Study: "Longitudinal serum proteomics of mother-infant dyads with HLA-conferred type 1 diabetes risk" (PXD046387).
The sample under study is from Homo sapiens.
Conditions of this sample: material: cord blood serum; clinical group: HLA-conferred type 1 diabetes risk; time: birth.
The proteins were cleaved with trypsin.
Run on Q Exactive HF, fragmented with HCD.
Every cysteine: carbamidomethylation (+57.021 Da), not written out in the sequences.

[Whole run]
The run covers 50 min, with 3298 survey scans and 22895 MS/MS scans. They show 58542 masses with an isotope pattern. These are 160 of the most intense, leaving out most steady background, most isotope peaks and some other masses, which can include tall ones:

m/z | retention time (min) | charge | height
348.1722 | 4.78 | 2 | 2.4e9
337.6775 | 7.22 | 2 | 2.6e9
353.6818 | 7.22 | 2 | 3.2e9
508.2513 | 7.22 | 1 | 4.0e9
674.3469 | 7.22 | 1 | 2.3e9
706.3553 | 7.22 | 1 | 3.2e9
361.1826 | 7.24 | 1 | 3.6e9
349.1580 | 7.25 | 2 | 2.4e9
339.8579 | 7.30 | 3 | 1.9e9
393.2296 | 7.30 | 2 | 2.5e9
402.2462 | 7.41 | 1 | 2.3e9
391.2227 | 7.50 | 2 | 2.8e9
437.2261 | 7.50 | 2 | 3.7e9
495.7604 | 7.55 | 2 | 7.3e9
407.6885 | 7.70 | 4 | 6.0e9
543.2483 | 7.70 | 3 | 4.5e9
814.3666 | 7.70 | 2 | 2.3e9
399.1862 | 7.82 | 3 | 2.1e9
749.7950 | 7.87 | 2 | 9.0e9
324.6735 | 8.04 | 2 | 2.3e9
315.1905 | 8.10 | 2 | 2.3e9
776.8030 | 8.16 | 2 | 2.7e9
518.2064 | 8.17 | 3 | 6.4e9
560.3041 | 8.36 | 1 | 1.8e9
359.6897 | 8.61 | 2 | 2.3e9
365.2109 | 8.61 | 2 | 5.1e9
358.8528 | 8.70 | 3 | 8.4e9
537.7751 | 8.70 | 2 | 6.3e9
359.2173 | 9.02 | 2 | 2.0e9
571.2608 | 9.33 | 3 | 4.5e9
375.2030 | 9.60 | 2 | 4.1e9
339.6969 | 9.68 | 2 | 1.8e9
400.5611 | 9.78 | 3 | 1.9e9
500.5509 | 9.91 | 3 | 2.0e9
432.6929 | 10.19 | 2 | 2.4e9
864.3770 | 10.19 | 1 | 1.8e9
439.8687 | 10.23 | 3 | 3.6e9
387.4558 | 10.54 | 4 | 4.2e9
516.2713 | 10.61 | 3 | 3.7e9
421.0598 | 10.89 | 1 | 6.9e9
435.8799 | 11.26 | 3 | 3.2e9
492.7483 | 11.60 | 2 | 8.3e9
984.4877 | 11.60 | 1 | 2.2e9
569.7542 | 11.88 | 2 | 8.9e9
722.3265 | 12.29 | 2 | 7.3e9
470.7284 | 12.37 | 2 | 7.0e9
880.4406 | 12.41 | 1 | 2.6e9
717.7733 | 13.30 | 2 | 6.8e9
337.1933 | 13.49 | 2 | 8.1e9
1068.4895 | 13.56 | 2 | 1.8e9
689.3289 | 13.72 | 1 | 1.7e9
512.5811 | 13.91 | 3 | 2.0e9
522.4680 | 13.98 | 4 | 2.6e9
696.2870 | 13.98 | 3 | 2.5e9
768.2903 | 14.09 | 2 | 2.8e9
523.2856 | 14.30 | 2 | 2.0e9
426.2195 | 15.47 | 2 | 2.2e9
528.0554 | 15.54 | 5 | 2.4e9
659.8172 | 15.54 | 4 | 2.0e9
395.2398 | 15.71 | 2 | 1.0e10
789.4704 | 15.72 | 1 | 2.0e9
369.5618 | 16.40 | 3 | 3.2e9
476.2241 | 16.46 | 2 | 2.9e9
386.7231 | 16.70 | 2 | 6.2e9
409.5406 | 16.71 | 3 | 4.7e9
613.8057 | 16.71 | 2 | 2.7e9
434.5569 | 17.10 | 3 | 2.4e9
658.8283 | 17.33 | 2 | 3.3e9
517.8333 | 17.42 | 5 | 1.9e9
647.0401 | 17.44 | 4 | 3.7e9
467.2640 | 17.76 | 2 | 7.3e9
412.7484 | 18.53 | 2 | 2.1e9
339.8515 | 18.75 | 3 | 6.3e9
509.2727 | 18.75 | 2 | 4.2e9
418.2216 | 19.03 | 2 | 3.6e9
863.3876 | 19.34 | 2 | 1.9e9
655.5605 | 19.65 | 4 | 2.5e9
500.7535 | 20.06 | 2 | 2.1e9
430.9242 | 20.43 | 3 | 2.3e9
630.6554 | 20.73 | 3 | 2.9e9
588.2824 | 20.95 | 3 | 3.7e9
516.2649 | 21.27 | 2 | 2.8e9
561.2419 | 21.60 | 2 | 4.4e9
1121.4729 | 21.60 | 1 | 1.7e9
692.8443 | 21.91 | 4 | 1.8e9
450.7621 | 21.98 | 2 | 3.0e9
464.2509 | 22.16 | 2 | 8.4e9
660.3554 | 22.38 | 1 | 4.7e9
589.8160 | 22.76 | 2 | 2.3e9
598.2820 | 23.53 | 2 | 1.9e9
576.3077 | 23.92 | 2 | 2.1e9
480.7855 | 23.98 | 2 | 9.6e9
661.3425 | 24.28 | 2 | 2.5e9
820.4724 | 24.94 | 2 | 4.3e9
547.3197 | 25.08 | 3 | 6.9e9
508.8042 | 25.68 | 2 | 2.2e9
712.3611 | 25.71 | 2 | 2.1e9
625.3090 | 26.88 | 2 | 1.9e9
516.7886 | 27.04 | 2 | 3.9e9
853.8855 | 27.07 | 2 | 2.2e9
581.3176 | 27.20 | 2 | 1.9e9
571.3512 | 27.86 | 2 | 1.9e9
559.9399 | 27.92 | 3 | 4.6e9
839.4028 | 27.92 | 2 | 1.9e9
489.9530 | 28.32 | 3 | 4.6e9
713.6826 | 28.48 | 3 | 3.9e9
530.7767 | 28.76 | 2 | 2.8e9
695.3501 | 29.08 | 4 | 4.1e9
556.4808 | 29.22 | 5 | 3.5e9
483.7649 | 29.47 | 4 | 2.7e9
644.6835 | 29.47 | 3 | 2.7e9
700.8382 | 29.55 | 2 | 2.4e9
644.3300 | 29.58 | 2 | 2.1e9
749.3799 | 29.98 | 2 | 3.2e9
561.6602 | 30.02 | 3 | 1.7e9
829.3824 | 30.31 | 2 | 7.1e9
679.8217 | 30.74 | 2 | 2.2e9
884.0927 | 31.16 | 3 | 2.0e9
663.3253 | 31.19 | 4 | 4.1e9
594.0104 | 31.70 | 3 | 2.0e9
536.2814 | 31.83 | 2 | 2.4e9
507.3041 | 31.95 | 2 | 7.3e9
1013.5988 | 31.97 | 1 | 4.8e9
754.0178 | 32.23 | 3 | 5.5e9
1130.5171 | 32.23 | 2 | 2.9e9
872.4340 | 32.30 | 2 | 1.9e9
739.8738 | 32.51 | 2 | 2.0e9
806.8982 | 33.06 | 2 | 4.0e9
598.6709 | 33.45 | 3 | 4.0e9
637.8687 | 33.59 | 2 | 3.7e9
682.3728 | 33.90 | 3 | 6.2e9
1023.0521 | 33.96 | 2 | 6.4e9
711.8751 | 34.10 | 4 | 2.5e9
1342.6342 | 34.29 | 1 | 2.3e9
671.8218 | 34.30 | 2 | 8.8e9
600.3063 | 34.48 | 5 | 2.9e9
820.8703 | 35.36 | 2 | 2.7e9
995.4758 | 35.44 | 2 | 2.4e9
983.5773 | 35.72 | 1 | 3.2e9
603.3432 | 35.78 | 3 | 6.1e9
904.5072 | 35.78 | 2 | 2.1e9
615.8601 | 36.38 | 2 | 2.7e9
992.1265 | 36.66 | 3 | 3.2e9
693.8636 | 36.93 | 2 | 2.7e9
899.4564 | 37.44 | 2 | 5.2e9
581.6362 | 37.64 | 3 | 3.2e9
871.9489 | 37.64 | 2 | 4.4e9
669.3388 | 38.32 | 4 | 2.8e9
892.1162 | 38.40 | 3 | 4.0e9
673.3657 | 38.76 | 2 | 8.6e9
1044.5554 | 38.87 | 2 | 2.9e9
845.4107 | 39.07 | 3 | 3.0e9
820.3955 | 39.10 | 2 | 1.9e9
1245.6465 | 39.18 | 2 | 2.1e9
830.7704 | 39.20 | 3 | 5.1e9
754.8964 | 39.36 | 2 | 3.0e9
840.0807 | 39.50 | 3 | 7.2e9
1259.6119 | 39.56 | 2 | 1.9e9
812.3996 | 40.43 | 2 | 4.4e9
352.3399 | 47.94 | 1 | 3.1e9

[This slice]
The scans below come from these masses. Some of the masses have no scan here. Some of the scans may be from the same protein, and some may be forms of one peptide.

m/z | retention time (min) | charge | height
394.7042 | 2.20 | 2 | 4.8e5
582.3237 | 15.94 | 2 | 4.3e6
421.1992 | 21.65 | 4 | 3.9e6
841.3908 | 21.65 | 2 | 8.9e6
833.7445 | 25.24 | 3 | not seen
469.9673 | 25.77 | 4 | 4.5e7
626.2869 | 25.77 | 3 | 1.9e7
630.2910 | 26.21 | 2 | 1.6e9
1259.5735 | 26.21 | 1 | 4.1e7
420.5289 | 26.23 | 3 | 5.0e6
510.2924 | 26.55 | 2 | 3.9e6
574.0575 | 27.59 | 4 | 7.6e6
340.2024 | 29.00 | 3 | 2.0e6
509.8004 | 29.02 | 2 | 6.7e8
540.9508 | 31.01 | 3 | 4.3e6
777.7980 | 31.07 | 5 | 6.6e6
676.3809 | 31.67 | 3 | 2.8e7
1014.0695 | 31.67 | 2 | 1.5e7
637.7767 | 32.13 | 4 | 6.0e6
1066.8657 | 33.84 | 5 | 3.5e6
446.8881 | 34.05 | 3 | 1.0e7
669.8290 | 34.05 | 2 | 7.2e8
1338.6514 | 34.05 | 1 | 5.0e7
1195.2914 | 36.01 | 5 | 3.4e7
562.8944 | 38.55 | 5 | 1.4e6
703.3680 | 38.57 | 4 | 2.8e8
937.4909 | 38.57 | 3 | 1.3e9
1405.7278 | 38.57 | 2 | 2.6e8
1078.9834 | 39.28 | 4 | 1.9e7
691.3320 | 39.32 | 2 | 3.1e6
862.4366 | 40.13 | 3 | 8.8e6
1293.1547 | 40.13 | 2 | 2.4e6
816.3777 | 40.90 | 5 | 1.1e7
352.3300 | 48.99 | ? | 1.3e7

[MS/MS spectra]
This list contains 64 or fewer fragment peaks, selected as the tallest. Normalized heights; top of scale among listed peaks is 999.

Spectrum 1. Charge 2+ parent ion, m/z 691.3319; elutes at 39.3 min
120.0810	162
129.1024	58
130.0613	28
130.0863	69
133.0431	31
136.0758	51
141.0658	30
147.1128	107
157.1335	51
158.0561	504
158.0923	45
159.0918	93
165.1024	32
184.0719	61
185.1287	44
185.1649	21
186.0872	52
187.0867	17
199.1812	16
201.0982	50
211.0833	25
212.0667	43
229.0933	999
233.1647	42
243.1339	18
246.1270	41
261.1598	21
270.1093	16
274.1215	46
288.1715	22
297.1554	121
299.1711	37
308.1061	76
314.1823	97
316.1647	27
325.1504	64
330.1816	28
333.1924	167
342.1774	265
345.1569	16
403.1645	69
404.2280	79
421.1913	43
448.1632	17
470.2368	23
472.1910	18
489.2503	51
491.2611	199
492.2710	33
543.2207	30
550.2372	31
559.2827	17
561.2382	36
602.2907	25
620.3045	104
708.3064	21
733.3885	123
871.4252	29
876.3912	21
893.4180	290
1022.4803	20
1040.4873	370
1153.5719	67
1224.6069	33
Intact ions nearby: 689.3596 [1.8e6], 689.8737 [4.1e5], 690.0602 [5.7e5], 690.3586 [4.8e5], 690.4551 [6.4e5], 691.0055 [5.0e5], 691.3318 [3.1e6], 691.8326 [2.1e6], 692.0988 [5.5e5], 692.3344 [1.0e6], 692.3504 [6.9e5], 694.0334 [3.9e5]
Rank 1: [+43.0058]-NALFCLESAWK - 0.85
Source protein: Alpha-2-macroglobulin (A2M, P01023)
Matched peaks: 120.0810 = immonium F; 129.1024 = y1-H2O; 130.0613 = a1; 130.0863 = y1-NH3; 133.0431 = immonium C(cam); 147.1128 = y1; 157.1335 = AL-CO internal; 158.0561 = b1; 159.0918 = immonium W; 185.1287 = AL internal; 201.0982 = a2; 211.0833 = b2-H2O; 212.0667 = b2-NH3; 229.0933 = b2; 233.1647 = LF-CO internal; 243.1339 = LE internal; 246.1270 = CL-CO internal; 261.1598 = LF internal; 274.1215 = CL internal; 308.1061 = FC internal; 314.1823 = a3; 316.1647 = y2-NH3; 325.1504 = b3-NH3; 333.1924 = y2; 342.1774 = b3; 345.1569 = SAW internal; 403.1645 = CLE internal; 404.2280 = y3; 421.1913 = LFC internal; 489.2503 = b4; 491.2611 = y4; 550.2372 = FCLE internal; 602.2907 = y5-H2O; 620.3045 = y5; 733.3885 = y6; 876.3912 = y7-NH3; 893.4180 = y7; 1022.4803 = y8-H2O; 1040.4873 = y8; 1153.5719 = y9; 1224.6069 = y10

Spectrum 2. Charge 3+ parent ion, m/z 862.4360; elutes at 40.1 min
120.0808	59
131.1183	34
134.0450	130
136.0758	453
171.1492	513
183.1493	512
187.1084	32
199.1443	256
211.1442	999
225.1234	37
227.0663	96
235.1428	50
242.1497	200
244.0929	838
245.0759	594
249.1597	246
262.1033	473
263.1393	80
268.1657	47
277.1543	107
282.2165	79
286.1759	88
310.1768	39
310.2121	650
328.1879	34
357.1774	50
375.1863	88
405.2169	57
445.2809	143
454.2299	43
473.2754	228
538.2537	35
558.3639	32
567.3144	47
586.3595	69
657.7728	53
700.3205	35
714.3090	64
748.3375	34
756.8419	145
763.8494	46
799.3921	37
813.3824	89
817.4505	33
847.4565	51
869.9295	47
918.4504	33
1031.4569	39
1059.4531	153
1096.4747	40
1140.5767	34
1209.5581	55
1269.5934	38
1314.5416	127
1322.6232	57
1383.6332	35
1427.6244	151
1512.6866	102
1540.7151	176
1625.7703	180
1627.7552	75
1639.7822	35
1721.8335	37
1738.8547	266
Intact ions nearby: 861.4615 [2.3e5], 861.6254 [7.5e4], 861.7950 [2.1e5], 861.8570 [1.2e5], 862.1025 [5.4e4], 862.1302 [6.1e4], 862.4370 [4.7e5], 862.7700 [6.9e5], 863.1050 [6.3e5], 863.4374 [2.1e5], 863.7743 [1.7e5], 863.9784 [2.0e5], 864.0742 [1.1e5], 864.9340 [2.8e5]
Rank 1: VVSMDENFHPLNELIPLVYIQD - 0.99
Source protein: Alpha-2-macroglobulin (A2M, P01023)
Matched peaks: 120.0808 = immonium F; 134.0450 = y1; 136.0758 = immonium Y; 171.1492 = a2; 183.1493 = PL-CO internal; 187.1084 = VS internal; 199.1443 = b2; 211.1442 = PL internal; 235.1428 = VY-CO internal; 242.1497 = IQ internal; 244.0929 = y2-H2O; 245.0759 = y2-NH3; 249.1597 = YI-CO internal; 262.1033 = y2; 263.1393 = VY internal; 268.1657 = b3-H2O; 277.1543 = YI internal; 286.1759 = b3; 310.2121 = PLV internal; 357.1774 = y3-H2O; 375.1863 = y3; 454.2299 = PLNE internal; 473.2754 = PLVY internal; 538.2537 = y4; 567.3144 = PLNEL internal; 586.3595 = PLVYI internal; 748.3375 = b13-NH3²⁺; 756.8419 = b13²⁺; 813.3824 = b14²⁺; 847.4565 = y7; 869.9295 = b15²⁺; 918.4504 = b16²⁺; 1031.4569 = a9; 1059.4531 = b9; 1269.5934 = b11; 1383.6332 = b12; 1512.6866 = b13; 1625.7703 = b14; 1721.8335 = b15-NH3; 1738.8547 = b15

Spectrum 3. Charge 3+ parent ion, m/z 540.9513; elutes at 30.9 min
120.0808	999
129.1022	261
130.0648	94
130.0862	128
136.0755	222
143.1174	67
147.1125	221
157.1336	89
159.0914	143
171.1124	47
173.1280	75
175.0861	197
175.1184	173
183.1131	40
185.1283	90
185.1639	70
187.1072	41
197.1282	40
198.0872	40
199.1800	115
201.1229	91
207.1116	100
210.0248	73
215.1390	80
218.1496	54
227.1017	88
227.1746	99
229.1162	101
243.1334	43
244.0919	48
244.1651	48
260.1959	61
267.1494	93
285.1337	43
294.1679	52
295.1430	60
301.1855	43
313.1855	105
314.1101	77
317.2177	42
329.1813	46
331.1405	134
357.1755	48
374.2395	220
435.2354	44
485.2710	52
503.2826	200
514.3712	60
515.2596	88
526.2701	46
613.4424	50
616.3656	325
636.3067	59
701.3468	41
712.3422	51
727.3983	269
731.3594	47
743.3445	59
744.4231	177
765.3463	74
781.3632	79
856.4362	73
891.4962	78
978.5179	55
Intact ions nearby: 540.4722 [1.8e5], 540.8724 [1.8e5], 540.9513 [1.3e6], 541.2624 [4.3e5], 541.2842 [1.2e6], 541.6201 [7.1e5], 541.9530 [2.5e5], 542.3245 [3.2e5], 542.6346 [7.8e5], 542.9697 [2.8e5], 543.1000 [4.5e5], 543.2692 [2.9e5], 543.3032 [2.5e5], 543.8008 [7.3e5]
Rank 1: IAQW[+15.9949]QSFQLEGGLK - 0.70
Source protein: Alpha-2-macroglobulin (A2M, P01023), if the peptide is right
Matched peaks: 120.0808 = immonium F; 129.1022 = y1-H2O; 130.0862 = y1-NH3; 143.1174 = GL-CO internal; 147.1125 = y1; 157.1336 = a2; 159.0914 = immonium W; 171.1124 = GL internal; 185.1283 = b2; 215.1390 = LE-CO internal; 243.1334 = LE internal; 244.0919 = EGG internal; 260.1959 = y2; 313.1855 = b3; 317.2177 = y3; 331.1405 = QW[+15.9949] internal; 357.1755 = LEGG internal; 374.2395 = y4; 485.2710 = y5-H2O; 503.2826 = y5; 515.2596 = b4; 616.3656 = y6; 712.3422 = b6-H2O; 727.3983 = y7-NH3; 744.4231 = y7; 891.4962 = y8; 978.5179 = y9

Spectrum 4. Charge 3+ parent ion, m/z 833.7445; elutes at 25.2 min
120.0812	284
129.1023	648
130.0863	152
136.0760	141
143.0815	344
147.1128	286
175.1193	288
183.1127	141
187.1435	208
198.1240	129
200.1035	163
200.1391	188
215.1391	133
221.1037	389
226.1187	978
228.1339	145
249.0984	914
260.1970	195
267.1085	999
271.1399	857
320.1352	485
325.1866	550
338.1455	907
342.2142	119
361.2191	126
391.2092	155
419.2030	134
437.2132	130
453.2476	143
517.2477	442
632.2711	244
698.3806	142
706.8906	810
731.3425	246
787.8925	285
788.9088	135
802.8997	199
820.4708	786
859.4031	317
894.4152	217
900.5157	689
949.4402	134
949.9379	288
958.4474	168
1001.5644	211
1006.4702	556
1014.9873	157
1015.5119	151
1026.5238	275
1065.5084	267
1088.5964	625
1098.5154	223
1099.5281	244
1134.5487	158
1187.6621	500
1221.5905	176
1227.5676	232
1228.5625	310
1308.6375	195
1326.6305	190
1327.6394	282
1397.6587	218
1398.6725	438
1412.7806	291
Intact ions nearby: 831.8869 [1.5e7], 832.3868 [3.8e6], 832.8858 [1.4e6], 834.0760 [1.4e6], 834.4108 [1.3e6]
Rank 1: AAQVTIQSSGTFSSKFQVDNNNR - 0.99
Source protein: Alpha-2-macroglobulin (A2M, P01023)
Matched peaks: 120.0812 = immonium F; 143.0815 = b2; 175.1193 = y1; 271.1399 = b3; 453.2476 = b5-H2O; 517.2477 = y4; 632.2711 = y5; 731.3425 = y6; 859.4031 = y7; 894.4152 = y16²⁺; 949.4402 = y17-H2O²⁺; 949.9379 = y17-NH3²⁺; 958.4474 = y17²⁺; 1006.4702 = y8; 1014.9873 = y18²⁺; 1026.5238 = b11-H2O; 1065.5084 = y19²⁺; 1134.5487 = y9; 1221.5905 = y10; 1308.6375 = y11

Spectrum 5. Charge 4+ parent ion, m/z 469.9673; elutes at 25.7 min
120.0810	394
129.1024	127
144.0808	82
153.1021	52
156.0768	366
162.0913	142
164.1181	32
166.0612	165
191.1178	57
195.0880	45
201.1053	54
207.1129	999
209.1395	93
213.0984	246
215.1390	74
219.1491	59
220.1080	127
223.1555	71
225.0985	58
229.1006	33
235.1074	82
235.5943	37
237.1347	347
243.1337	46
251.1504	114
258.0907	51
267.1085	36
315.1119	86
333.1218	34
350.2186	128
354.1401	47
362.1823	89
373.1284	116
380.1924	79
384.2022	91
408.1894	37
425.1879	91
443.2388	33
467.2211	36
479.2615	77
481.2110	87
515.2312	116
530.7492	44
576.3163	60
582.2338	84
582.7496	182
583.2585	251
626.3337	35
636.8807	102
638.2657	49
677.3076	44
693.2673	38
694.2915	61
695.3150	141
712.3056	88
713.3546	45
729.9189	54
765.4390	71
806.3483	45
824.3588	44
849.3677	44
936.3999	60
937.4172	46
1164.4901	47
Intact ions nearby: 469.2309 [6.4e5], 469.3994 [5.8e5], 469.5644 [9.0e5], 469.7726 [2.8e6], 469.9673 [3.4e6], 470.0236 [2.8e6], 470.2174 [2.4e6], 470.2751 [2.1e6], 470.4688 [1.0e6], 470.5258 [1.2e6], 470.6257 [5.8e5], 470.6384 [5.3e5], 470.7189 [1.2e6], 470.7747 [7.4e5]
Rank 1: SFVHLEPMSHELPCGH - 0.99
Source protein: Alpha-2-macroglobulin (A2M, P01023)
Matched peaks: 120.0810 = immonium F; 156.0768 = y1; 195.0880 = y2-H2O; 201.1053 = PM-CO internal; 207.1129 = a2; 209.1395 = VH-CO internal; 213.0984 = y2; 215.1390 = LE-CO internal; 223.1555 = HL-CO internal; 225.0985 = SH internal; 229.1006 = PM internal; 235.1074 = b2; 235.5943 = y4²⁺; 237.1347 = VH internal; 243.1337 = LE internal; 251.1504 = HL internal; 258.0907 = PC internal; 267.1085 = HE internal; 315.1119 = PCG internal; 350.2186 = VHL internal; 354.1401 = SHE internal; 362.1823 = HLE-H2O internal; 373.1284 = y3; 380.1924 = HLE internal; 384.2022 = FVH internal; 425.1879 = y7²⁺; 467.2211 = SHEL internal; 479.2615 = VHLE internal; 515.2312 = y13³⁺; 582.2338 = PMSHE internal; 582.7496 = y10²⁺; 638.2657 = y11-H2O²⁺; 694.2915 = y6-H2O; 695.3150 = PMSHEL internal; 712.3056 = y6; 713.3546 = b6; 849.3677 = y7; 936.3999 = y8; 1164.4901 = y10

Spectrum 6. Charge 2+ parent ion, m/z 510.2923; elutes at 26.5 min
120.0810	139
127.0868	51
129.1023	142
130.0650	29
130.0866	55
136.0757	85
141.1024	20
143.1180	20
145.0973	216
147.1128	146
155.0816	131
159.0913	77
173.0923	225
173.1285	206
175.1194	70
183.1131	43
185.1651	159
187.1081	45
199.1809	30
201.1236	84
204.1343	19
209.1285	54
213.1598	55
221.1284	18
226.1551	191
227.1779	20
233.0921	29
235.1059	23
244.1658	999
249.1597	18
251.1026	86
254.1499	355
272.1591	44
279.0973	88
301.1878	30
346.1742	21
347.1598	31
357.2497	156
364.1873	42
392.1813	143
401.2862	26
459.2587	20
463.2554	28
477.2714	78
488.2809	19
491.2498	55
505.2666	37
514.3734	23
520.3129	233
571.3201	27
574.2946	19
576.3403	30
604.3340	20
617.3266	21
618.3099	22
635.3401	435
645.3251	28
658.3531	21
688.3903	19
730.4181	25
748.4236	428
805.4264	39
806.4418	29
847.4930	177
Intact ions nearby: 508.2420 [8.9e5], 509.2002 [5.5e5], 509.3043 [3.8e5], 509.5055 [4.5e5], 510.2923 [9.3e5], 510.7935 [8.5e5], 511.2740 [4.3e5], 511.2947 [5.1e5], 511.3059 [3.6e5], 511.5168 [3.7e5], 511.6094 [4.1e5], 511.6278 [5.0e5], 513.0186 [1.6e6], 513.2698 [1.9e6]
Rank 1: ATVLN[+0.9840]YLPK - 0.99
Source protein: Alpha-2-macroglobulin (A2M, P01023) (or a close relative)
Matched peaks: 129.1023 = y1-H2O; 130.0866 = y1-NH3; 136.0757 = immonium Y; 145.0973 = a2; 147.1128 = y1; 155.0816 = b2-H2O; 173.0923 = b2; 173.1285 = TV-CO internal; 183.1131 = TV-H2O internal; 185.1651 = VL-CO internal; 201.1236 = TV internal; 213.1598 = VL internal; 226.1551 = y2-H2O; 244.1658 = y2; 251.1026 = N[+0.9840]Y-CO internal; 254.1499 = b3-H2O; 272.1591 = b3; 279.0973 = N[+0.9840]Y internal; 357.2497 = y3; 392.1813 = LN[+0.9840]Y internal; 491.2498 = VLN[+0.9840]Y internal; 505.2666 = LN[+0.9840]YL internal; 520.3129 = y4; 618.3099 = y5-NH3; 635.3401 = y5; 645.3251 = b6-H2O; 748.4236 = y6; 847.4930 = y7

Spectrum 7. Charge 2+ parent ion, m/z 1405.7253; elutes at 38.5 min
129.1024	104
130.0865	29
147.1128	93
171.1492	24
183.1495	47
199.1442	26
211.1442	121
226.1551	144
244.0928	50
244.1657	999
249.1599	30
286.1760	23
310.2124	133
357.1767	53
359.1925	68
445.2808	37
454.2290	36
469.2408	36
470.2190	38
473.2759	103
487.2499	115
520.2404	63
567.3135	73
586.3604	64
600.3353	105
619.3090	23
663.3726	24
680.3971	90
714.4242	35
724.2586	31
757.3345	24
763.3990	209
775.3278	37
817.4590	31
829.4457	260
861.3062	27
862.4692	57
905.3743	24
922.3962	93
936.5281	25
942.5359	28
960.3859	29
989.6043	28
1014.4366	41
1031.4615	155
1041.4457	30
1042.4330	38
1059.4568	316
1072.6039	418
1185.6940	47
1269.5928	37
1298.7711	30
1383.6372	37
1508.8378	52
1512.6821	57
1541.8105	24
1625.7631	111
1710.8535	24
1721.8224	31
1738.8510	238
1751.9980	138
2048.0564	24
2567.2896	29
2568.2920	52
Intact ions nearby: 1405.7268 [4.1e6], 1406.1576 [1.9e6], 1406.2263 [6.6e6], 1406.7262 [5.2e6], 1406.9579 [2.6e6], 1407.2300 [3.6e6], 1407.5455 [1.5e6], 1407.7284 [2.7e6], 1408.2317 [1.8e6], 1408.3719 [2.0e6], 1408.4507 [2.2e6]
Compared with scan 2, this peptide measures about 225.15 Da heavier. Recurring here: that scan's b2, b3, b9, b11, b12, b13, b14 and b15. Moved by the same mass: scan 2's y1 to 359.1925 (y3 here), y2 to 487.2499 (y4 here), y3 to 600.3353 (y5 here), y4 to 763.3990 (y6 here), y7 to 1072.6039 (y9 here).
Rank 1: VVSMDENFHPLNELIPLVYIQDPK - 0.99
Source protein: Alpha-2-macroglobulin (A2M, P01023)
Matched peaks: 129.1024 = y1-H2O; 130.0865 = y1-NH3; 147.1128 = y1; 171.1492 = a2; 183.1495 = PL-CO internal; 199.1442 = b2; 211.1442 = PL internal; 226.1551 = y2-H2O; 244.0928 = EN internal; 244.1657 = y2; 286.1760 = b3; 310.2124 = PLV internal; 357.1767 = LNE internal; 359.1925 = y3; 454.2290 = PLNE internal; 469.2408 = y4-H2O; 473.2759 = PLVY internal; 487.2499 = y4; 520.2404 = YIQD internal; 567.3135 = PLNEL internal; 586.3604 = PLVYI internal; 600.3353 = y5; 680.3971 = PLNELI internal; 763.3990 = y6; 775.3278 = b7; 862.4692 = y7; 905.3743 = b8-NH3; 922.3962 = b8; 1031.4615 = a9; 1041.4457 = b9-H2O; 1042.4330 = b9-NH3; 1059.4568 = b9; 1072.6039 = y9; 1185.6940 = y10; 1269.5928 = b11; 1298.7711 = y11; 1383.6372 = b12; 1512.6821 = b13; 1625.7631 = b14; 1710.8535 = a15; 1721.8224 = b15-NH3; 1738.8510 = b15; 1751.9980 = y15; 2048.0564 = b18; 2567.2896 = b22; 2568.2920 = b22+i

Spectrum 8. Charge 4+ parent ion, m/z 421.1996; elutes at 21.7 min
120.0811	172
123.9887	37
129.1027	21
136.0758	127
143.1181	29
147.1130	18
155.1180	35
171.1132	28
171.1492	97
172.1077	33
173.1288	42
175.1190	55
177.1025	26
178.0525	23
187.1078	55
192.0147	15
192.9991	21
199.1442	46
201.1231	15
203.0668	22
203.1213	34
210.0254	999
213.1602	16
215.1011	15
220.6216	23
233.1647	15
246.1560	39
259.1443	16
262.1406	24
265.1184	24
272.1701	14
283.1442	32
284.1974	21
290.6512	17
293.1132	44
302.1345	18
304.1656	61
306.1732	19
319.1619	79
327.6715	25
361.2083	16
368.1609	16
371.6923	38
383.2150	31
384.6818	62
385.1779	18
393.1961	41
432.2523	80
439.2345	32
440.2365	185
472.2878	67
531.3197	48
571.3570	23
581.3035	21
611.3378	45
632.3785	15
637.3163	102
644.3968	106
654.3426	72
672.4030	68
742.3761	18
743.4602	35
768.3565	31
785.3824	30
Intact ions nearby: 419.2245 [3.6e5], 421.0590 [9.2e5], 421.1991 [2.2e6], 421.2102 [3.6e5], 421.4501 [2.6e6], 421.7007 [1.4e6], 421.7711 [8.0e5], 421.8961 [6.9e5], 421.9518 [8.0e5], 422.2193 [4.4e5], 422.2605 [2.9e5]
Rank 1: VGFYESDVMGR[+0.9840]GHAR - 0.90
Source protein: Alpha-2-macroglobulin (A2M, P01023)
Matched peaks: 120.0811 = immonium F; 129.1027 = a2; 136.0758 = immonium Y; 175.1190 = y1; 220.6216 = y4²⁺; 246.1560 = y2; 290.6512 = y5-NH3²⁺; 302.1345 = SDV internal; 304.1656 = b3; 319.1619 = y6-NH3²⁺; 327.6715 = y6²⁺; 368.1609 = GFY internal; 383.2150 = y3; 384.6818 = y7-NH3²⁺; 393.1961 = y7²⁺; 440.2365 = y4; 637.3163 = y6-NH3; 654.3426 = y6; 768.3565 = y7-NH3; 785.3824 = y7

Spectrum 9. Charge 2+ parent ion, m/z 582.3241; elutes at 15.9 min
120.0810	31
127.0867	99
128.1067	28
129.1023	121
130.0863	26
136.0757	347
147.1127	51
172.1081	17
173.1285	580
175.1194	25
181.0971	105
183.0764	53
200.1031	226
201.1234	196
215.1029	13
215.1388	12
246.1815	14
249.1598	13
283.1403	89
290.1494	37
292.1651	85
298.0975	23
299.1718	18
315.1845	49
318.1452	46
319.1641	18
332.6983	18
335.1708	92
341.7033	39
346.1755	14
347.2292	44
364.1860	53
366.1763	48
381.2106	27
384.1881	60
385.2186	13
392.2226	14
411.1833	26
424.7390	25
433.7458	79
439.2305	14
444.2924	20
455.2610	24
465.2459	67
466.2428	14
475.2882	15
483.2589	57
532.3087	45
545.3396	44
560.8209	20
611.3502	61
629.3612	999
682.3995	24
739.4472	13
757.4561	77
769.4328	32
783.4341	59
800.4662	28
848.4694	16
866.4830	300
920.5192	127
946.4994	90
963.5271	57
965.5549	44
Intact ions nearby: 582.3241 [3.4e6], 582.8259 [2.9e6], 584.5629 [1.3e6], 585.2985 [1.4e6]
Rank 1: SIYK[+43.0058]PGQTVK - 0.90
Source protein: Alpha-2-macroglobulin (A2M, P01023)
Matched peaks: 129.1023 = y1-H2O; 130.0863 = y1-NH3; 136.0757 = immonium Y; 147.1127 = y1; 173.1285 = a2; 201.1234 = b2; 246.1815 = y2; 283.1403 = PGQ internal; 315.1845 = y6²⁺; 335.1708 = YK[+43.0058] internal; 346.1755 = b3-H2O; 347.2292 = y3; 364.1860 = b3; 384.1881 = PGQT internal; 392.2226 = y7-NH3²⁺; 475.2882 = y4; 483.2589 = PGQTV internal; 532.3087 = y5; 611.3502 = y6-H2O; 629.3612 = y6; 783.4341 = y7-NH3; 800.4662 = y7; 946.4994 = y8-NH3; 963.5271 = y8

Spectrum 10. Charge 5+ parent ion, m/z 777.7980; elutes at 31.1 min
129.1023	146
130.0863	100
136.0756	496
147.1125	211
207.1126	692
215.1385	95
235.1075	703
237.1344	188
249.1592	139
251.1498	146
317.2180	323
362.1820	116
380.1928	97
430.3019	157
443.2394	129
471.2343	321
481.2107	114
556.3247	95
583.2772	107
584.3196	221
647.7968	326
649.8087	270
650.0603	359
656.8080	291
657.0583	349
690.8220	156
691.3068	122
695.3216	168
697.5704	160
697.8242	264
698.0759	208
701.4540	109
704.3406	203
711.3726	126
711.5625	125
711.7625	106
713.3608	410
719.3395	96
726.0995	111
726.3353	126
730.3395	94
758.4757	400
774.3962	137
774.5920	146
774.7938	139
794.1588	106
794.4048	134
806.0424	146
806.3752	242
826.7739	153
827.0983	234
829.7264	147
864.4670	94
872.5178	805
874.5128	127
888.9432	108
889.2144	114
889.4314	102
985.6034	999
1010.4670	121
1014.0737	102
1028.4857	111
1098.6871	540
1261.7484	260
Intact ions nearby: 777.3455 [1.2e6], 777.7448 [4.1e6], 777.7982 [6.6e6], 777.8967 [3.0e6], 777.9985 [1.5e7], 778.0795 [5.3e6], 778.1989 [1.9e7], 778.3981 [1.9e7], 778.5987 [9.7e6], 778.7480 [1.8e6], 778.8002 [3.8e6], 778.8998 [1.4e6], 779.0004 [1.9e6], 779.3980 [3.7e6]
Rank 1: SFVHLEPMSHELPCGHTQTVQAHYILNGGTLLGLK - 0.99
Source protein: Alpha-2-macroglobulin (A2M, P01023)
Matched peaks: 129.1023 = y1-H2O; 130.0863 = y1-NH3; 136.0756 = immonium Y; 147.1125 = y1; 207.1126 = a2; 215.1385 = TL internal; 235.1075 = b2; 237.1344 = VH internal; 251.1498 = HL internal; 317.2180 = y3; 362.1820 = HLE-H2O internal; 380.1928 = HLE internal; 430.3019 = y4; 443.2394 = a4; 471.2343 = b4; 556.3247 = a5; 583.2772 = b10²⁺; 584.3196 = b5; 647.7968 = b11²⁺; 695.3216 = PMSHEL internal; 701.4540 = y7; 704.3406 = b12²⁺; 713.3608 = b6; 730.3395 = b19³⁺; 758.4757 = y8; 774.3962 = p-NH3⁵⁺; 774.5920 = p-NH3⁵⁺+i; 774.7938 = p-NH3⁵⁺+2i; 806.0424 = b21³⁺; 806.3752 = b21³⁺+i; 826.7739 = y23³⁺; 829.7264 = b22³⁺; 864.4670 = y24³⁺; 872.5178 = y9; 985.6034 = y10; 1010.4670 = b9-H2O; 1014.0737 = y19²⁺; 1028.4857 = b9; 1098.6871 = y11; 1261.7484 = y12

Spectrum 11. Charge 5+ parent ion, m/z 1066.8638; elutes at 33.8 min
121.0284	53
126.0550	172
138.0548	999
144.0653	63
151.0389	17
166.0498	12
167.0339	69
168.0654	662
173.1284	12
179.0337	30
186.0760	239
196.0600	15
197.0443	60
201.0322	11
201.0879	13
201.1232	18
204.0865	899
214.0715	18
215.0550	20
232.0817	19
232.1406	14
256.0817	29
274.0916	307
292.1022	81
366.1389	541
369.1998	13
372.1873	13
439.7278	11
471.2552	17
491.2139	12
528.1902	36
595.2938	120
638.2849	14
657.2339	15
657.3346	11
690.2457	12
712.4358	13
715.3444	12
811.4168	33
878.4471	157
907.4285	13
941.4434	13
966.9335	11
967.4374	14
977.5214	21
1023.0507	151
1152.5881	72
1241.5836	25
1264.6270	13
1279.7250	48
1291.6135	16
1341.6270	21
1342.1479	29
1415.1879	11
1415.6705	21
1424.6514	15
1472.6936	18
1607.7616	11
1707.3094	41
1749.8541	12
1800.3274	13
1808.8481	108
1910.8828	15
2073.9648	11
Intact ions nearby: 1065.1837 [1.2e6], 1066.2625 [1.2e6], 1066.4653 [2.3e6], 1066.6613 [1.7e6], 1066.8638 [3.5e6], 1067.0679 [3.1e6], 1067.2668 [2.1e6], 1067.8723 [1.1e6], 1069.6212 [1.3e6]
Rank 1: SLGNVNFTVSAEALESQELCGTEVPSVPEHGR plus an N-glycan near 1915 Da; its composition is open, taking the precursor as the M+2 isotope peak - 0.90
Source protein: Alpha-2-macroglobulin (A2M, P01023)
Matched peaks: 138.0548 = oxonium HexNAc fragment; 144.0653 = oxonium HexNAc fragment; 168.0654 = oxonium HexNAc-2H2O; 173.1284 = a2; 186.0760 = oxonium HexNAc-H2O; 201.0879 = AE internal; 201.1232 = b2; 204.0865 = oxonium HexNAc; 232.1406 = y2; 366.1389 = oxonium HexHexNAc; 369.1998 = y3; 372.1873 = b4; 439.7278 = y8²⁺; 471.2552 = b5; 528.1902 = oxonium Hex2HexNAc; 595.2938 = y5; 715.3444 = b7-NH3; 878.4471 = y8; 941.4434 = y17²⁺; 977.5214 = y9; 1241.5836 = y23²⁺; 1264.6270 = y12; 1341.6270 = y25²⁺; 1424.6514 = y13; 1707.3094 = Y0²⁺; 1808.8481 = Y1²⁺

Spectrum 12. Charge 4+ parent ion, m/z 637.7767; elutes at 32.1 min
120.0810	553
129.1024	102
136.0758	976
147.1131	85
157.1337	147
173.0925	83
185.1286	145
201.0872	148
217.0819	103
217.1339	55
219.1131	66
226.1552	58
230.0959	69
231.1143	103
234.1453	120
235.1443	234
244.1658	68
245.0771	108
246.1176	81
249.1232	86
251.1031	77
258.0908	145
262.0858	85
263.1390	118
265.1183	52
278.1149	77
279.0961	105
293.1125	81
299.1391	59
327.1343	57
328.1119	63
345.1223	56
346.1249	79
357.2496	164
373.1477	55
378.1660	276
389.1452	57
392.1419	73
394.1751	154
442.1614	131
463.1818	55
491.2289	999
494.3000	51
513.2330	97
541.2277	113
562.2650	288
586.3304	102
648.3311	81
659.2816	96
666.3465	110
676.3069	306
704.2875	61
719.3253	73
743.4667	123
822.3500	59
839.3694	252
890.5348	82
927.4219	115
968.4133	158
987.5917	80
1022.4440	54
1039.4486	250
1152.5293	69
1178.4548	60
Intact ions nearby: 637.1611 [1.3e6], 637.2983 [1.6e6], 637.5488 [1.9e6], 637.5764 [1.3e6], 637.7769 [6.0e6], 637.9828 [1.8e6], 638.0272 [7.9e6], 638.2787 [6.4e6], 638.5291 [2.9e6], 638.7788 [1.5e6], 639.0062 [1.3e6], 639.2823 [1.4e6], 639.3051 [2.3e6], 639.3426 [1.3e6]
Rank 1: VYDYYETDEFAIAEYNAPCSK - 0.99
Source protein: Alpha-2-macroglobulin (A2M, P01023)
Matched peaks: 120.0810 = immonium F; 129.1024 = y1-H2O; 136.0758 = immonium Y; 147.1131 = y1; 157.1337 = AI-CO internal; 173.0925 = AE-CO internal; 185.1286 = AI internal; 201.0872 = AE internal; 217.0819 = TD internal; 219.1131 = FA internal; 230.0959 = PC-CO internal; 234.1453 = y2; 235.1443 = a2; 245.0771 = DE internal; 246.1176 = y4²⁺; 251.1031 = YD-CO internal; 258.0908 = PC internal; 263.1390 = b2; 265.1183 = YE-CO internal; 278.1149 = YN internal; 279.0961 = YD internal; 293.1125 = YE internal; 299.1391 = YY-CO internal; 327.1343 = YY internal; 328.1119 = ETD-H2O internal; 345.1223 = PCS internal; 346.1249 = ETD internal; 378.1660 = b3; 392.1419 = DEF internal; 394.1751 = y3; 442.1614 = YDY internal; 463.1818 = DEFA internal; 491.2289 = y4; 513.2330 = a4; 541.2277 = b4; 562.2650 = y5; 659.2816 = y6-NH3; 676.3069 = y6; 704.2875 = b5; 822.3500 = y7-NH3; 839.3694 = y7; 968.4133 = y8; 1039.4486 = y9; 1152.5293 = y10; 1178.4548 = b9
Further peaks fit a co-eluting peptide: TCPKPDDLPFSTVVPLK [z=3] - 262.0858 = b2; 357.2496 = y3; 743.4667 = y7; 890.5348 = y8; 927.4219 = b8; 987.5917 = y9

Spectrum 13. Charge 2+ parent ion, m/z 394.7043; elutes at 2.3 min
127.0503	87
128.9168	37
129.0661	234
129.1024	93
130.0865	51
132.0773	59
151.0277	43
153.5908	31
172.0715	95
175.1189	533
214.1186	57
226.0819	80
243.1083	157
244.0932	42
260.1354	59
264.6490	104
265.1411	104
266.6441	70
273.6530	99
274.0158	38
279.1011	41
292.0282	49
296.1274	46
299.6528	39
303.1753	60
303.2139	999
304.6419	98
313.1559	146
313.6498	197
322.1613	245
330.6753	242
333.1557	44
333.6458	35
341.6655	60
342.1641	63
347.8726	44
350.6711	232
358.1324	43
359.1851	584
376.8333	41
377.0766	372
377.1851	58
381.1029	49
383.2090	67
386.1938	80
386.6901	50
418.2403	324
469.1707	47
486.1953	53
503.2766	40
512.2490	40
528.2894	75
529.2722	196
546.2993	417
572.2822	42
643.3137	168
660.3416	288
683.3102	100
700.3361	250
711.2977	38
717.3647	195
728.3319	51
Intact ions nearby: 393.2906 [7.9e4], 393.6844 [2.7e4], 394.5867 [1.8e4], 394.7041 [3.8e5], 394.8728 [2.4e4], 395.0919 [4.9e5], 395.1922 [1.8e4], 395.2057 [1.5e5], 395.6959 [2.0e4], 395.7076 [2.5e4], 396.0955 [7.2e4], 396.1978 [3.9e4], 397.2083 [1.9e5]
Rank 1: AGNQDKR - 0.99
Source protein: Alpha-2-macroglobulin (A2M, P01023)
Matched peaks: 129.0661 = b2; 172.0715 = GN internal; 175.1189 = y1; 226.0819 = b3-NH3; 243.1083 = b3; 244.0932 = QD internal; 264.6490 = y4-H2O²⁺; 265.1411 = y4-NH3²⁺; 273.6530 = y4²⁺; 303.2139 = y2; 322.1613 = y5-NH3²⁺; 330.6753 = y5²⁺; 350.6711 = y6-NH3²⁺; 359.1851 = y6²⁺; 386.1938 = p-NH3²⁺; 418.2403 = y3; 469.1707 = b5-NH3; 486.1953 = b5; 528.2894 = y4-H2O; 529.2722 = y4-NH3; 546.2993 = y4; 643.3137 = y5-NH3; 660.3416 = y5; 700.3361 = y6-NH3; 717.3647 = y6

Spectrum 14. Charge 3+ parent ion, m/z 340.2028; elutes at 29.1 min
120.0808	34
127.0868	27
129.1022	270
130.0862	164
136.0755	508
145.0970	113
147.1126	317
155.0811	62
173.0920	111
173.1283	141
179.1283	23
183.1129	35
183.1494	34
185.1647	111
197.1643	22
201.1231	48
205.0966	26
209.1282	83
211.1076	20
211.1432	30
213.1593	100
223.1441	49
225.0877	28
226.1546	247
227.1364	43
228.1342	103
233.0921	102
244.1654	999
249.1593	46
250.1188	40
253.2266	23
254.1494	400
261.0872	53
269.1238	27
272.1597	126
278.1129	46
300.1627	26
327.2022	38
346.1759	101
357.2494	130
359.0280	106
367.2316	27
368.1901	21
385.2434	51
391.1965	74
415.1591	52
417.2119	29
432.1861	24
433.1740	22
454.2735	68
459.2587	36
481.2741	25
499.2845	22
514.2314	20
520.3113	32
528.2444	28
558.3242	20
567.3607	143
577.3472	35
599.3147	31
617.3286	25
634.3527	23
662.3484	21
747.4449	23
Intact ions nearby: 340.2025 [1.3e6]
Relative to scan 6, this peptide measures about 0.98 Da lighter. The peaks in common include scan 6's b2, b3, y1, y2, y3 and y4. Moved by the same mass: scan 6's y5 to 634.3527, y6 to 747.4449.
Rank 1: ATVLNYLPK - 0.99
Source protein: Alpha-2-macroglobulin (A2M, P01023) (or a close relative)
Matched peaks: 129.1022 = y1-H2O; 130.0862 = y1-NH3; 136.0755 = immonium Y; 145.0970 = a2; 147.1126 = y1; 155.0811 = b2-H2O; 173.0920 = b2; 173.1283 = TV-CO internal; 179.1283 = y3²⁺; 183.1129 = TV-H2O internal; 183.1494 = LP-CO internal; 185.1647 = VL-CO internal; 201.1231 = TV internal; 211.1432 = LP internal; 213.1593 = VL internal; 226.1546 = y2-H2O; 227.1364 = y2-NH3; 228.1342 = LN internal; 244.1654 = y2; 250.1188 = NY-CO internal; 254.1494 = b3-H2O; 272.1597 = b3; 278.1129 = NY internal; 327.2022 = VLN internal; 357.2494 = y3; 367.2316 = b4-H2O; 385.2434 = b4; 391.1965 = LNY internal; 481.2741 = b5-H2O; 499.2845 = b5; 520.3113 = y4; 617.3286 = y5-NH3; 634.3527 = y5; 662.3484 = b6; 747.4449 = y6

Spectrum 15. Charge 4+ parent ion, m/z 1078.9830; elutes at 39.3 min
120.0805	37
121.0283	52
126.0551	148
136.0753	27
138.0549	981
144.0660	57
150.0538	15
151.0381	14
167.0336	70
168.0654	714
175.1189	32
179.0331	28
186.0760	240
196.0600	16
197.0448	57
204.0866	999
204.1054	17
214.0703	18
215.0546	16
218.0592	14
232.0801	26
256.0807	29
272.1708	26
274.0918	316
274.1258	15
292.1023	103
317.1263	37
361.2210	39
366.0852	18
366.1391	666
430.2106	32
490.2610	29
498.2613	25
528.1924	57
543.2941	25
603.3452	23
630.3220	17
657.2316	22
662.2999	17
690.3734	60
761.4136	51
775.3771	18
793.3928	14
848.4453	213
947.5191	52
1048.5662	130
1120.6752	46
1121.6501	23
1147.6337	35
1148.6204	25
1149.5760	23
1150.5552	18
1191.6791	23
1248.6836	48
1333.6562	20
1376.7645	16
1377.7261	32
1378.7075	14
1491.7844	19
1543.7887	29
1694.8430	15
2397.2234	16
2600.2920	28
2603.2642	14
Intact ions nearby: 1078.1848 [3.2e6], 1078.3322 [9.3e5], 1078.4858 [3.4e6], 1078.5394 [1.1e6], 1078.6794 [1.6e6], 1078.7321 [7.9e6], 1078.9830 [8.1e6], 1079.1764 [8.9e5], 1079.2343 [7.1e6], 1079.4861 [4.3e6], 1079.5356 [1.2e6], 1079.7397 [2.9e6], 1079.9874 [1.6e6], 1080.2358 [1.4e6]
Rank 1: GCVLLSYLN[+1913.6770]ETVTVSASLESVR at M+2 - 0.90
Source protein: Alpha-2-macroglobulin (A2M, P01023)
Matched peaks: 136.0753 = immonium Y; 138.0549 = oxonium HexNAc fragment; 144.0660 = oxonium HexNAc fragment; 168.0654 = oxonium HexNAc-2H2O; 175.1189 = y1; 186.0760 = oxonium HexNAc-H2O; 204.0866 = oxonium HexNAc; 218.0592 = b2; 274.0918 = oxonium NeuAc-H2O; 292.1023 = oxonium NeuAc; 317.1263 = b3; 361.2210 = y3; 366.1391 = oxonium HexHexNAc; 430.2106 = b4; 490.2610 = y4; 528.1924 = oxonium Hex2HexNAc; 543.2941 = b5; 603.3452 = y5; 630.3220 = b6; 657.2316 = oxonium HexHexNAcNeuAc; 690.3734 = y6; 761.4136 = y7; 775.3771 = b7-H2O; 793.3928 = b7; 848.4453 = y8; 947.5191 = y9; 1048.5662 = y10; 1147.6337 = y11; 1149.5760 = b10; 1248.6836 = y12; 1377.7261 = y13; 1491.7844 = y14; 2397.2234 = Y0; 2600.2920 = Y1

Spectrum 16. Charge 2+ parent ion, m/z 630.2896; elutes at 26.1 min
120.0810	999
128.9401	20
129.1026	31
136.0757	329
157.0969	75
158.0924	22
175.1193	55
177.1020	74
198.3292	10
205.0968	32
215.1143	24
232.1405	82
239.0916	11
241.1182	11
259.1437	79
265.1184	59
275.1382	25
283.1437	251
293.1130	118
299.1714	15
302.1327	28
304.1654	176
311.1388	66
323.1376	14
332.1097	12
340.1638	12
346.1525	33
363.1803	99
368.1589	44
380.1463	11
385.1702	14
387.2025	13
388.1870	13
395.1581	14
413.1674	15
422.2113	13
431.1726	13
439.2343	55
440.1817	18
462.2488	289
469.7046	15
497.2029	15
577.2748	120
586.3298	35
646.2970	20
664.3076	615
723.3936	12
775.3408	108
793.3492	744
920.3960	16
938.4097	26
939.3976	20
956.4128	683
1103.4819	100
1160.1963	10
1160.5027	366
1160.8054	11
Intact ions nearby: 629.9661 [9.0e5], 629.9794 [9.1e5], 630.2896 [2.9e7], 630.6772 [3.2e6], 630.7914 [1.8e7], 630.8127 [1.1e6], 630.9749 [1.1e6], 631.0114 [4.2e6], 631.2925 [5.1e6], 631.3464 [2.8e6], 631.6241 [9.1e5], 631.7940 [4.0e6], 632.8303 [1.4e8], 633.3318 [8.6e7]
Compared with scan 8, the neutral mass is about 422.20 Da lighter. The peaks in common include that scan's b3 and y1. Moved by the same mass: that scan's y6 to 232.1405 (y2 here), y7 to 363.1803 (y3 here).
Rank 1: VGFYESDVMGR - 0.99
Source protein: Alpha-2-macroglobulin (A2M, P01023)
Matched peaks: 120.0810 = immonium F; 129.1026 = a2; 136.0757 = immonium Y; 157.0969 = b2; 158.0924 = y1-NH3; 175.1193 = y1; 177.1020 = GF-CO internal; 205.0968 = GF internal; 215.1143 = y2-NH3; 232.1405 = y2; 265.1184 = YE-CO internal; 283.1437 = FY-CO internal; 293.1130 = YE internal; 302.1327 = SDV internal; 304.1654 = b3; 311.1388 = FY internal; 332.1097 = ESD internal; 346.1525 = y3-NH3; 363.1803 = y3; 368.1589 = GFY internal; 380.1463 = YES internal; 440.1817 = FYE internal; 462.2488 = y4; 469.7046 = y8-H2O²⁺; 497.2029 = GFYE internal; 577.2748 = y5; 646.2970 = y6-H2O; 664.3076 = y6; 775.3408 = y7-H2O; 793.3492 = y7; 938.4097 = y8-H2O; 956.4128 = y8; 1103.4819 = y9; 1160.5027 = y10

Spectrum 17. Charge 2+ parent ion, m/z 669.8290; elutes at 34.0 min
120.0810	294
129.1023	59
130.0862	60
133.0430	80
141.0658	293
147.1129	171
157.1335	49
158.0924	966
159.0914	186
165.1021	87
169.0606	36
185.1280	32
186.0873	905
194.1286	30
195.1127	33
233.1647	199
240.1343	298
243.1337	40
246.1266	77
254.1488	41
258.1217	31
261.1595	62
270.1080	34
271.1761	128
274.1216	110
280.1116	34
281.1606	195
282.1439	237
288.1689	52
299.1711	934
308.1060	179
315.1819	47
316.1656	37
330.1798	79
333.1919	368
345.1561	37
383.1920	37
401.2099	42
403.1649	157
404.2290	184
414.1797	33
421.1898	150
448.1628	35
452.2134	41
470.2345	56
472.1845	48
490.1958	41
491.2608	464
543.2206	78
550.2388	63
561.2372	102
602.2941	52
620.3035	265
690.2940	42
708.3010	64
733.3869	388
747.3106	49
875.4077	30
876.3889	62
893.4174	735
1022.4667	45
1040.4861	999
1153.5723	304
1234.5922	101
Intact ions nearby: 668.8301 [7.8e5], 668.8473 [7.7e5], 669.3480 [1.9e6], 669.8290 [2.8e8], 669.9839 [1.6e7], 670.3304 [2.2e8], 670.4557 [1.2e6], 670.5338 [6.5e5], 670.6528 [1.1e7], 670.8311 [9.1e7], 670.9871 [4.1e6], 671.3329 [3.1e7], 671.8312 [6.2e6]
Compared with scan 1, the neutral mass is about 43.01 Da lighter. The peaks in common include scan 1's y2, y3, y4, y5, y6, y7, y8 and y9. Moved by the same mass: scan 1's b2 to 186.0873, b3 to 299.1711.
Rank 1: NALFCLESAWK - 0.99
Source protein: Alpha-2-macroglobulin (A2M, P01023)
Matched peaks: 120.0810 = immonium F; 129.1023 = y1-H2O; 130.0862 = y1-NH3; 133.0430 = immonium C(cam); 147.1129 = y1; 157.1335 = AL-CO internal; 158.0924 = a2; 159.0914 = immonium W; 169.0606 = b2-NH3; 185.1280 = AL internal; 186.0873 = b2; 233.1647 = LF-CO internal; 243.1337 = LE internal; 246.1266 = CL-CO internal; 258.1217 = AW internal; 261.1595 = LF internal; 271.1761 = a3; 274.1216 = CL internal; 280.1116 = FC-CO internal; 281.1606 = b3-H2O; 282.1439 = b3-NH3; 299.1711 = b3; 308.1060 = FC internal; 315.1819 = y2-H2O; 316.1656 = y2-NH3; 333.1919 = y2; 345.1561 = SAW internal; 403.1649 = CLE internal; 404.2290 = y3; 421.1898 = LFC internal; 490.1958 = CLES internal; 491.2608 = y4; 602.2941 = y5-H2O; 620.3035 = y5; 733.3869 = y6; 875.4077 = y7-H2O; 876.3889 = y7-NH3; 893.4174 = y7; 1022.4667 = y8-H2O; 1040.4861 = y8; 1153.5723 = y9

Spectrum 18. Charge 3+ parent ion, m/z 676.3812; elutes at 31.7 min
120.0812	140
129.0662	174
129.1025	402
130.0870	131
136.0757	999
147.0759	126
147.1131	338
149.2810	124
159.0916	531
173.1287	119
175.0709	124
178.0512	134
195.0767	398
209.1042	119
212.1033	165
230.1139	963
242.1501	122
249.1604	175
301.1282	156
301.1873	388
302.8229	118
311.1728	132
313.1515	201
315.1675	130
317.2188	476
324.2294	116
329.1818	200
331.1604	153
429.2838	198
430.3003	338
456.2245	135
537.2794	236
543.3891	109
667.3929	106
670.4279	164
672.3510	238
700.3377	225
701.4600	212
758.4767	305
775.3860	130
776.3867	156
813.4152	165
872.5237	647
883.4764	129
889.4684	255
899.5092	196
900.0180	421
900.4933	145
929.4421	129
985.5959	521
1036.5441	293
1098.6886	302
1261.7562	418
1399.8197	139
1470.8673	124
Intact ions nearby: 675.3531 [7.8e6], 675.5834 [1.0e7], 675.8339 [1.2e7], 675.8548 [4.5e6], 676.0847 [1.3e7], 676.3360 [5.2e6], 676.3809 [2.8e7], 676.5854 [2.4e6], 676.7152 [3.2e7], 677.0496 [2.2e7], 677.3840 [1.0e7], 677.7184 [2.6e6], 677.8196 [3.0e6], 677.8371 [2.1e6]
Against scan 10, this peptide measures about 1857.83 Da lighter. The peaks in common include that scan's y3, y4, y7, y8, y9, y10, y11 and y12.
Rank 1: TQTVQAHYILNGGTLLGLK - 0.99
Source protein: Alpha-2-macroglobulin (A2M, P01023)
Matched peaks: 129.1025 = y1-H2O; 130.0870 = y1-NH3; 136.0757 = immonium Y; 147.1131 = y1; 209.1042 = AH internal; 212.1033 = b2-H2O; 230.1139 = b2; 301.1282 = HY internal; 311.1728 = QTV-H2O internal; 313.1515 = b3-H2O; 317.2188 = y3; 329.1818 = QTV internal; 331.1604 = b3; 430.3003 = y4; 456.2245 = b8-H2O²⁺; 543.3891 = y5; 701.4600 = y7; 758.4767 = y8; 872.5237 = y9; 899.5092 = y17²⁺; 929.4421 = b8; 985.5959 = y10; 1098.6886 = y11; 1261.7562 = y12

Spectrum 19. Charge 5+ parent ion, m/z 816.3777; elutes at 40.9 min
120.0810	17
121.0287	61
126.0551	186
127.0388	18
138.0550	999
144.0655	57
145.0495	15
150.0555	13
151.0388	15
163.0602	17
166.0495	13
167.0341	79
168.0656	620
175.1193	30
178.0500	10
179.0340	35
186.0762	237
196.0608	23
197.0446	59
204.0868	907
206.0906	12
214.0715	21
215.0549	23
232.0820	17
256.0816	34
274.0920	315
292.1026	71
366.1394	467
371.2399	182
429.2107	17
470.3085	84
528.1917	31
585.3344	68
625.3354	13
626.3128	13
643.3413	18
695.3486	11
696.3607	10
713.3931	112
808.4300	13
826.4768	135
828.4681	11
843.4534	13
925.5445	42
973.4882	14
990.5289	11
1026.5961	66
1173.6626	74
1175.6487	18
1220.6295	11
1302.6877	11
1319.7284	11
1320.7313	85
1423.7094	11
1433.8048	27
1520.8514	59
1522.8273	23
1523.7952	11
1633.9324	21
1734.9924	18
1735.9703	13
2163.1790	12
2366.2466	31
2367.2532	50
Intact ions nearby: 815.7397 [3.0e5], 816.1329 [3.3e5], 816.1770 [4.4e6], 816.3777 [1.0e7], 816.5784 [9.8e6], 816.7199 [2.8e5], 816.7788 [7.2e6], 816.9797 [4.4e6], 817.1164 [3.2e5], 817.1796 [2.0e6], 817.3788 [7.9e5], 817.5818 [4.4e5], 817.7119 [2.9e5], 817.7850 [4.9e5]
Rank 1: VSN[+1913.6770]QTLSLFFTVLQDVPVR at M+1 - 0.90
Source protein: Alpha-2-macroglobulin (A2M, P01023)
Matched peaks: 120.0810 = immonium F; 138.0550 = oxonium HexNAc fragment; 144.0655 = oxonium HexNAc fragment; 168.0656 = oxonium HexNAc-2H2O; 175.1193 = y1; 186.0762 = oxonium HexNAc-H2O; 204.0868 = oxonium HexNAc; 274.0920 = oxonium NeuAc-H2O; 292.1026 = oxonium NeuAc; 366.1394 = oxonium HexHexNAc; 371.2399 = y3; 429.2107 = b4; 470.3085 = y4; 528.1917 = oxonium Hex2HexNAc; 585.3344 = y5; 625.3354 = b6-H2O; 626.3128 = b6-NH3; 643.3413 = b6; 696.3607 = y6-NH3; 713.3931 = y6; 826.4768 = y7; 843.4534 = b8; 925.5445 = y8; 973.4882 = b9-NH3; 990.5289 = b9; 1026.5961 = y9; 1173.6626 = y10; 1220.6295 = b11-H2O; 1320.7313 = y11; 1433.8048 = y12; 1520.8514 = y13; 1633.9324 = y14; 1734.9924 = y15; 2163.1790 = Y0; 2366.2466 = Y1; 2367.2532 = Y1+i

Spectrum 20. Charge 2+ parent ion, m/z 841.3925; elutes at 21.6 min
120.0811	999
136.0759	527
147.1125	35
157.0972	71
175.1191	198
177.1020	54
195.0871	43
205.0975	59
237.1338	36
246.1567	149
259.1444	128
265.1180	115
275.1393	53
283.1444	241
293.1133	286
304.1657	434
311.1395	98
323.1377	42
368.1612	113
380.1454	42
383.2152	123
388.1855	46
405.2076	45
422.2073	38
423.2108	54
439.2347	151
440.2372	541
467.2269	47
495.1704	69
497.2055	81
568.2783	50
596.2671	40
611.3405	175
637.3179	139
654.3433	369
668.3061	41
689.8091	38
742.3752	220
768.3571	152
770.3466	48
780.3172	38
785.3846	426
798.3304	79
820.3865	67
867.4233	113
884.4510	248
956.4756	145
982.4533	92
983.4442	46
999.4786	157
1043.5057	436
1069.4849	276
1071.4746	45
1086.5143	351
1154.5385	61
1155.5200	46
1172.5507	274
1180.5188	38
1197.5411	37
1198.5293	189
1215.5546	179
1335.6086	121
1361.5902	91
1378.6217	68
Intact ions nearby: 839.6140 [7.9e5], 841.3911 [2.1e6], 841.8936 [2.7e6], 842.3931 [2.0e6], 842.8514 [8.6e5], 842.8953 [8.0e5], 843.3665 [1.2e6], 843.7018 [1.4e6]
Same neutral mass as scan 8, in a different charge state and at about the same time. Shared peaks include scan 8's b3, y1, y2, y3, y4, y6 and y7.
Rank 1: VGFYESDVMGR[+0.9840]GHAR - 0.90
Source protein: Alpha-2-macroglobulin (A2M, P01023)
Matched peaks: 120.0811 = immonium F; 136.0759 = immonium Y; 157.0972 = b2; 175.1191 = y1; 177.1020 = GF-CO internal; 195.0871 = GH internal; 205.0975 = GF internal; 246.1567 = y2; 265.1180 = YE-CO internal; 283.1444 = FY-CO internal; 293.1133 = YE internal; 304.1657 = b3; 311.1395 = FY internal; 368.1612 = GFY internal; 380.1454 = YES internal; 383.2152 = y3; 423.2108 = y4-NH3; 439.2347 = a4; 440.2372 = y4; 467.2269 = b4; 495.1704 = YESD internal; 497.2055 = GFYE internal; 568.2783 = a5; 596.2671 = b5; 637.3179 = y6-NH3; 654.3433 = y6; 689.8091 = y12²⁺; 768.3571 = y7-NH3; 780.3172 = b7-H2O; 785.3846 = y7; 798.3304 = b7; 867.4233 = y8-NH3; 884.4510 = y8; 982.4533 = y9-NH3; 999.4786 = y9; 1069.4849 = y10-NH3; 1086.5143 = y10; 1197.5411 = y11-H2O; 1198.5293 = y11-NH3; 1215.5546 = y11; 1361.5902 = y12-NH3; 1378.6217 = y12

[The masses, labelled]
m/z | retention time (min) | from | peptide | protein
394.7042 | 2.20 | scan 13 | AGNQDKR | A2M
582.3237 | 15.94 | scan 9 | SIYK[+43.0058]PGQTVK | A2M
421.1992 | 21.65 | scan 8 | VGFYESDVMGR[+0.9840]GHAR | A2M
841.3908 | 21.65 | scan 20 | VGFYESDVMGR[+0.9840]GHAR | A2M
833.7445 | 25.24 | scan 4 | AAQVTIQSSGTFSSKFQVDNNNR | A2M
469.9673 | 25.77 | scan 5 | SFVHLEPMSHELPCGH | A2M
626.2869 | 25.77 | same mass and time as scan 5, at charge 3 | SFVHLEPMSHELPCGH | A2M
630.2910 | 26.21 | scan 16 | VGFYESDVMGR | A2M
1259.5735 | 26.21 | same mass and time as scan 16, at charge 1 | VGFYESDVMGR | A2M
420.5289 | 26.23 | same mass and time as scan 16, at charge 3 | VGFYESDVMGR | A2M
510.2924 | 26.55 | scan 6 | ATVLN[+0.9840]YLPK | A2M (or a close relative)
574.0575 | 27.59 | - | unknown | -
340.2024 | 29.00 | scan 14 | ATVLNYLPK | A2M (or a close relative)
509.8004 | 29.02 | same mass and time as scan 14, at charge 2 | ATVLNYLPK | A2M (or a close relative)
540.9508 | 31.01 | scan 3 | IAQW[+15.9949]QSFQLEGGLK (uncertain) | A2M, if the peptide is right
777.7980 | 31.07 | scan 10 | SFVHLEPMSHELPCGHTQTVQAHYILNGGTLLGLK | A2M
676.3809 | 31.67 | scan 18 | TQTVQAHYILNGGTLLGLK | A2M
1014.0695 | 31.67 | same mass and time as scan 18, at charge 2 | TQTVQAHYILNGGTLLGLK | A2M
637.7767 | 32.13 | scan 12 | VYDYYETDEFAIAEYNAPCSK | A2M
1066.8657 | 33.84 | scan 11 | SLGNVNFTVSAEALESQELCGTEVPSVPEHGR with an N-glycan of about 1915 Da, composition not settled, taking the precursor as the M+2 isotope peak | A2M
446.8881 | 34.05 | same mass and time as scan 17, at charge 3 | NALFCLESAWK | A2M
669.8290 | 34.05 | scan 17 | NALFCLESAWK | A2M
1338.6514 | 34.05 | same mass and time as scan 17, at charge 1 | NALFCLESAWK | A2M
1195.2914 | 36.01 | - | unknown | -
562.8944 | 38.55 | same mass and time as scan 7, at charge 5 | VVSMDENFHPLNELIPLVYIQDPK | A2M
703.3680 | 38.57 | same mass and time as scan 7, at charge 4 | VVSMDENFHPLNELIPLVYIQDPK | A2M
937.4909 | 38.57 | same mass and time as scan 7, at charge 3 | VVSMDENFHPLNELIPLVYIQDPK | A2M
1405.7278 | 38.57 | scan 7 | VVSMDENFHPLNELIPLVYIQDPK | A2M
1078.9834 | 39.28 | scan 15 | GCVLLSYLN[+1913.6770]ETVTVSASLESVR at M+2 | A2M
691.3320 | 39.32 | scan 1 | [+43.0058]-NALFCLESAWK | A2M
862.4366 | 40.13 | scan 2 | VVSMDENFHPLNELIPLVYIQD | A2M
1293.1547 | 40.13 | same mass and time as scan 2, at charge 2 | VVSMDENFHPLNELIPLVYIQD | A2M
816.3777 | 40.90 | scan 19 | VSN[+1913.6770]QTLSLFFTVLQDVPVR at M+1 | A2M
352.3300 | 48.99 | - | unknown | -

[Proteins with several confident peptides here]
- Scans 1, 2, 4, 5, 6, 7, 8, 9, 10, 11, 12, 13, 14, 15, 16, 17, 18, 19 and 20: 16 peptides of Alpha-2-macroglobulin (A2M, P01023). These scans cover residues 47-68, 136-145, 148-171, 457-491, 705-719, 812-820, 864-895, 1123-1133, 1157-1163, 1275-1297, 1422-1440 and 1449-1469 of its 1474 residues. 1 of the peptides could also come from a close relative. Scan 3 may belong here too.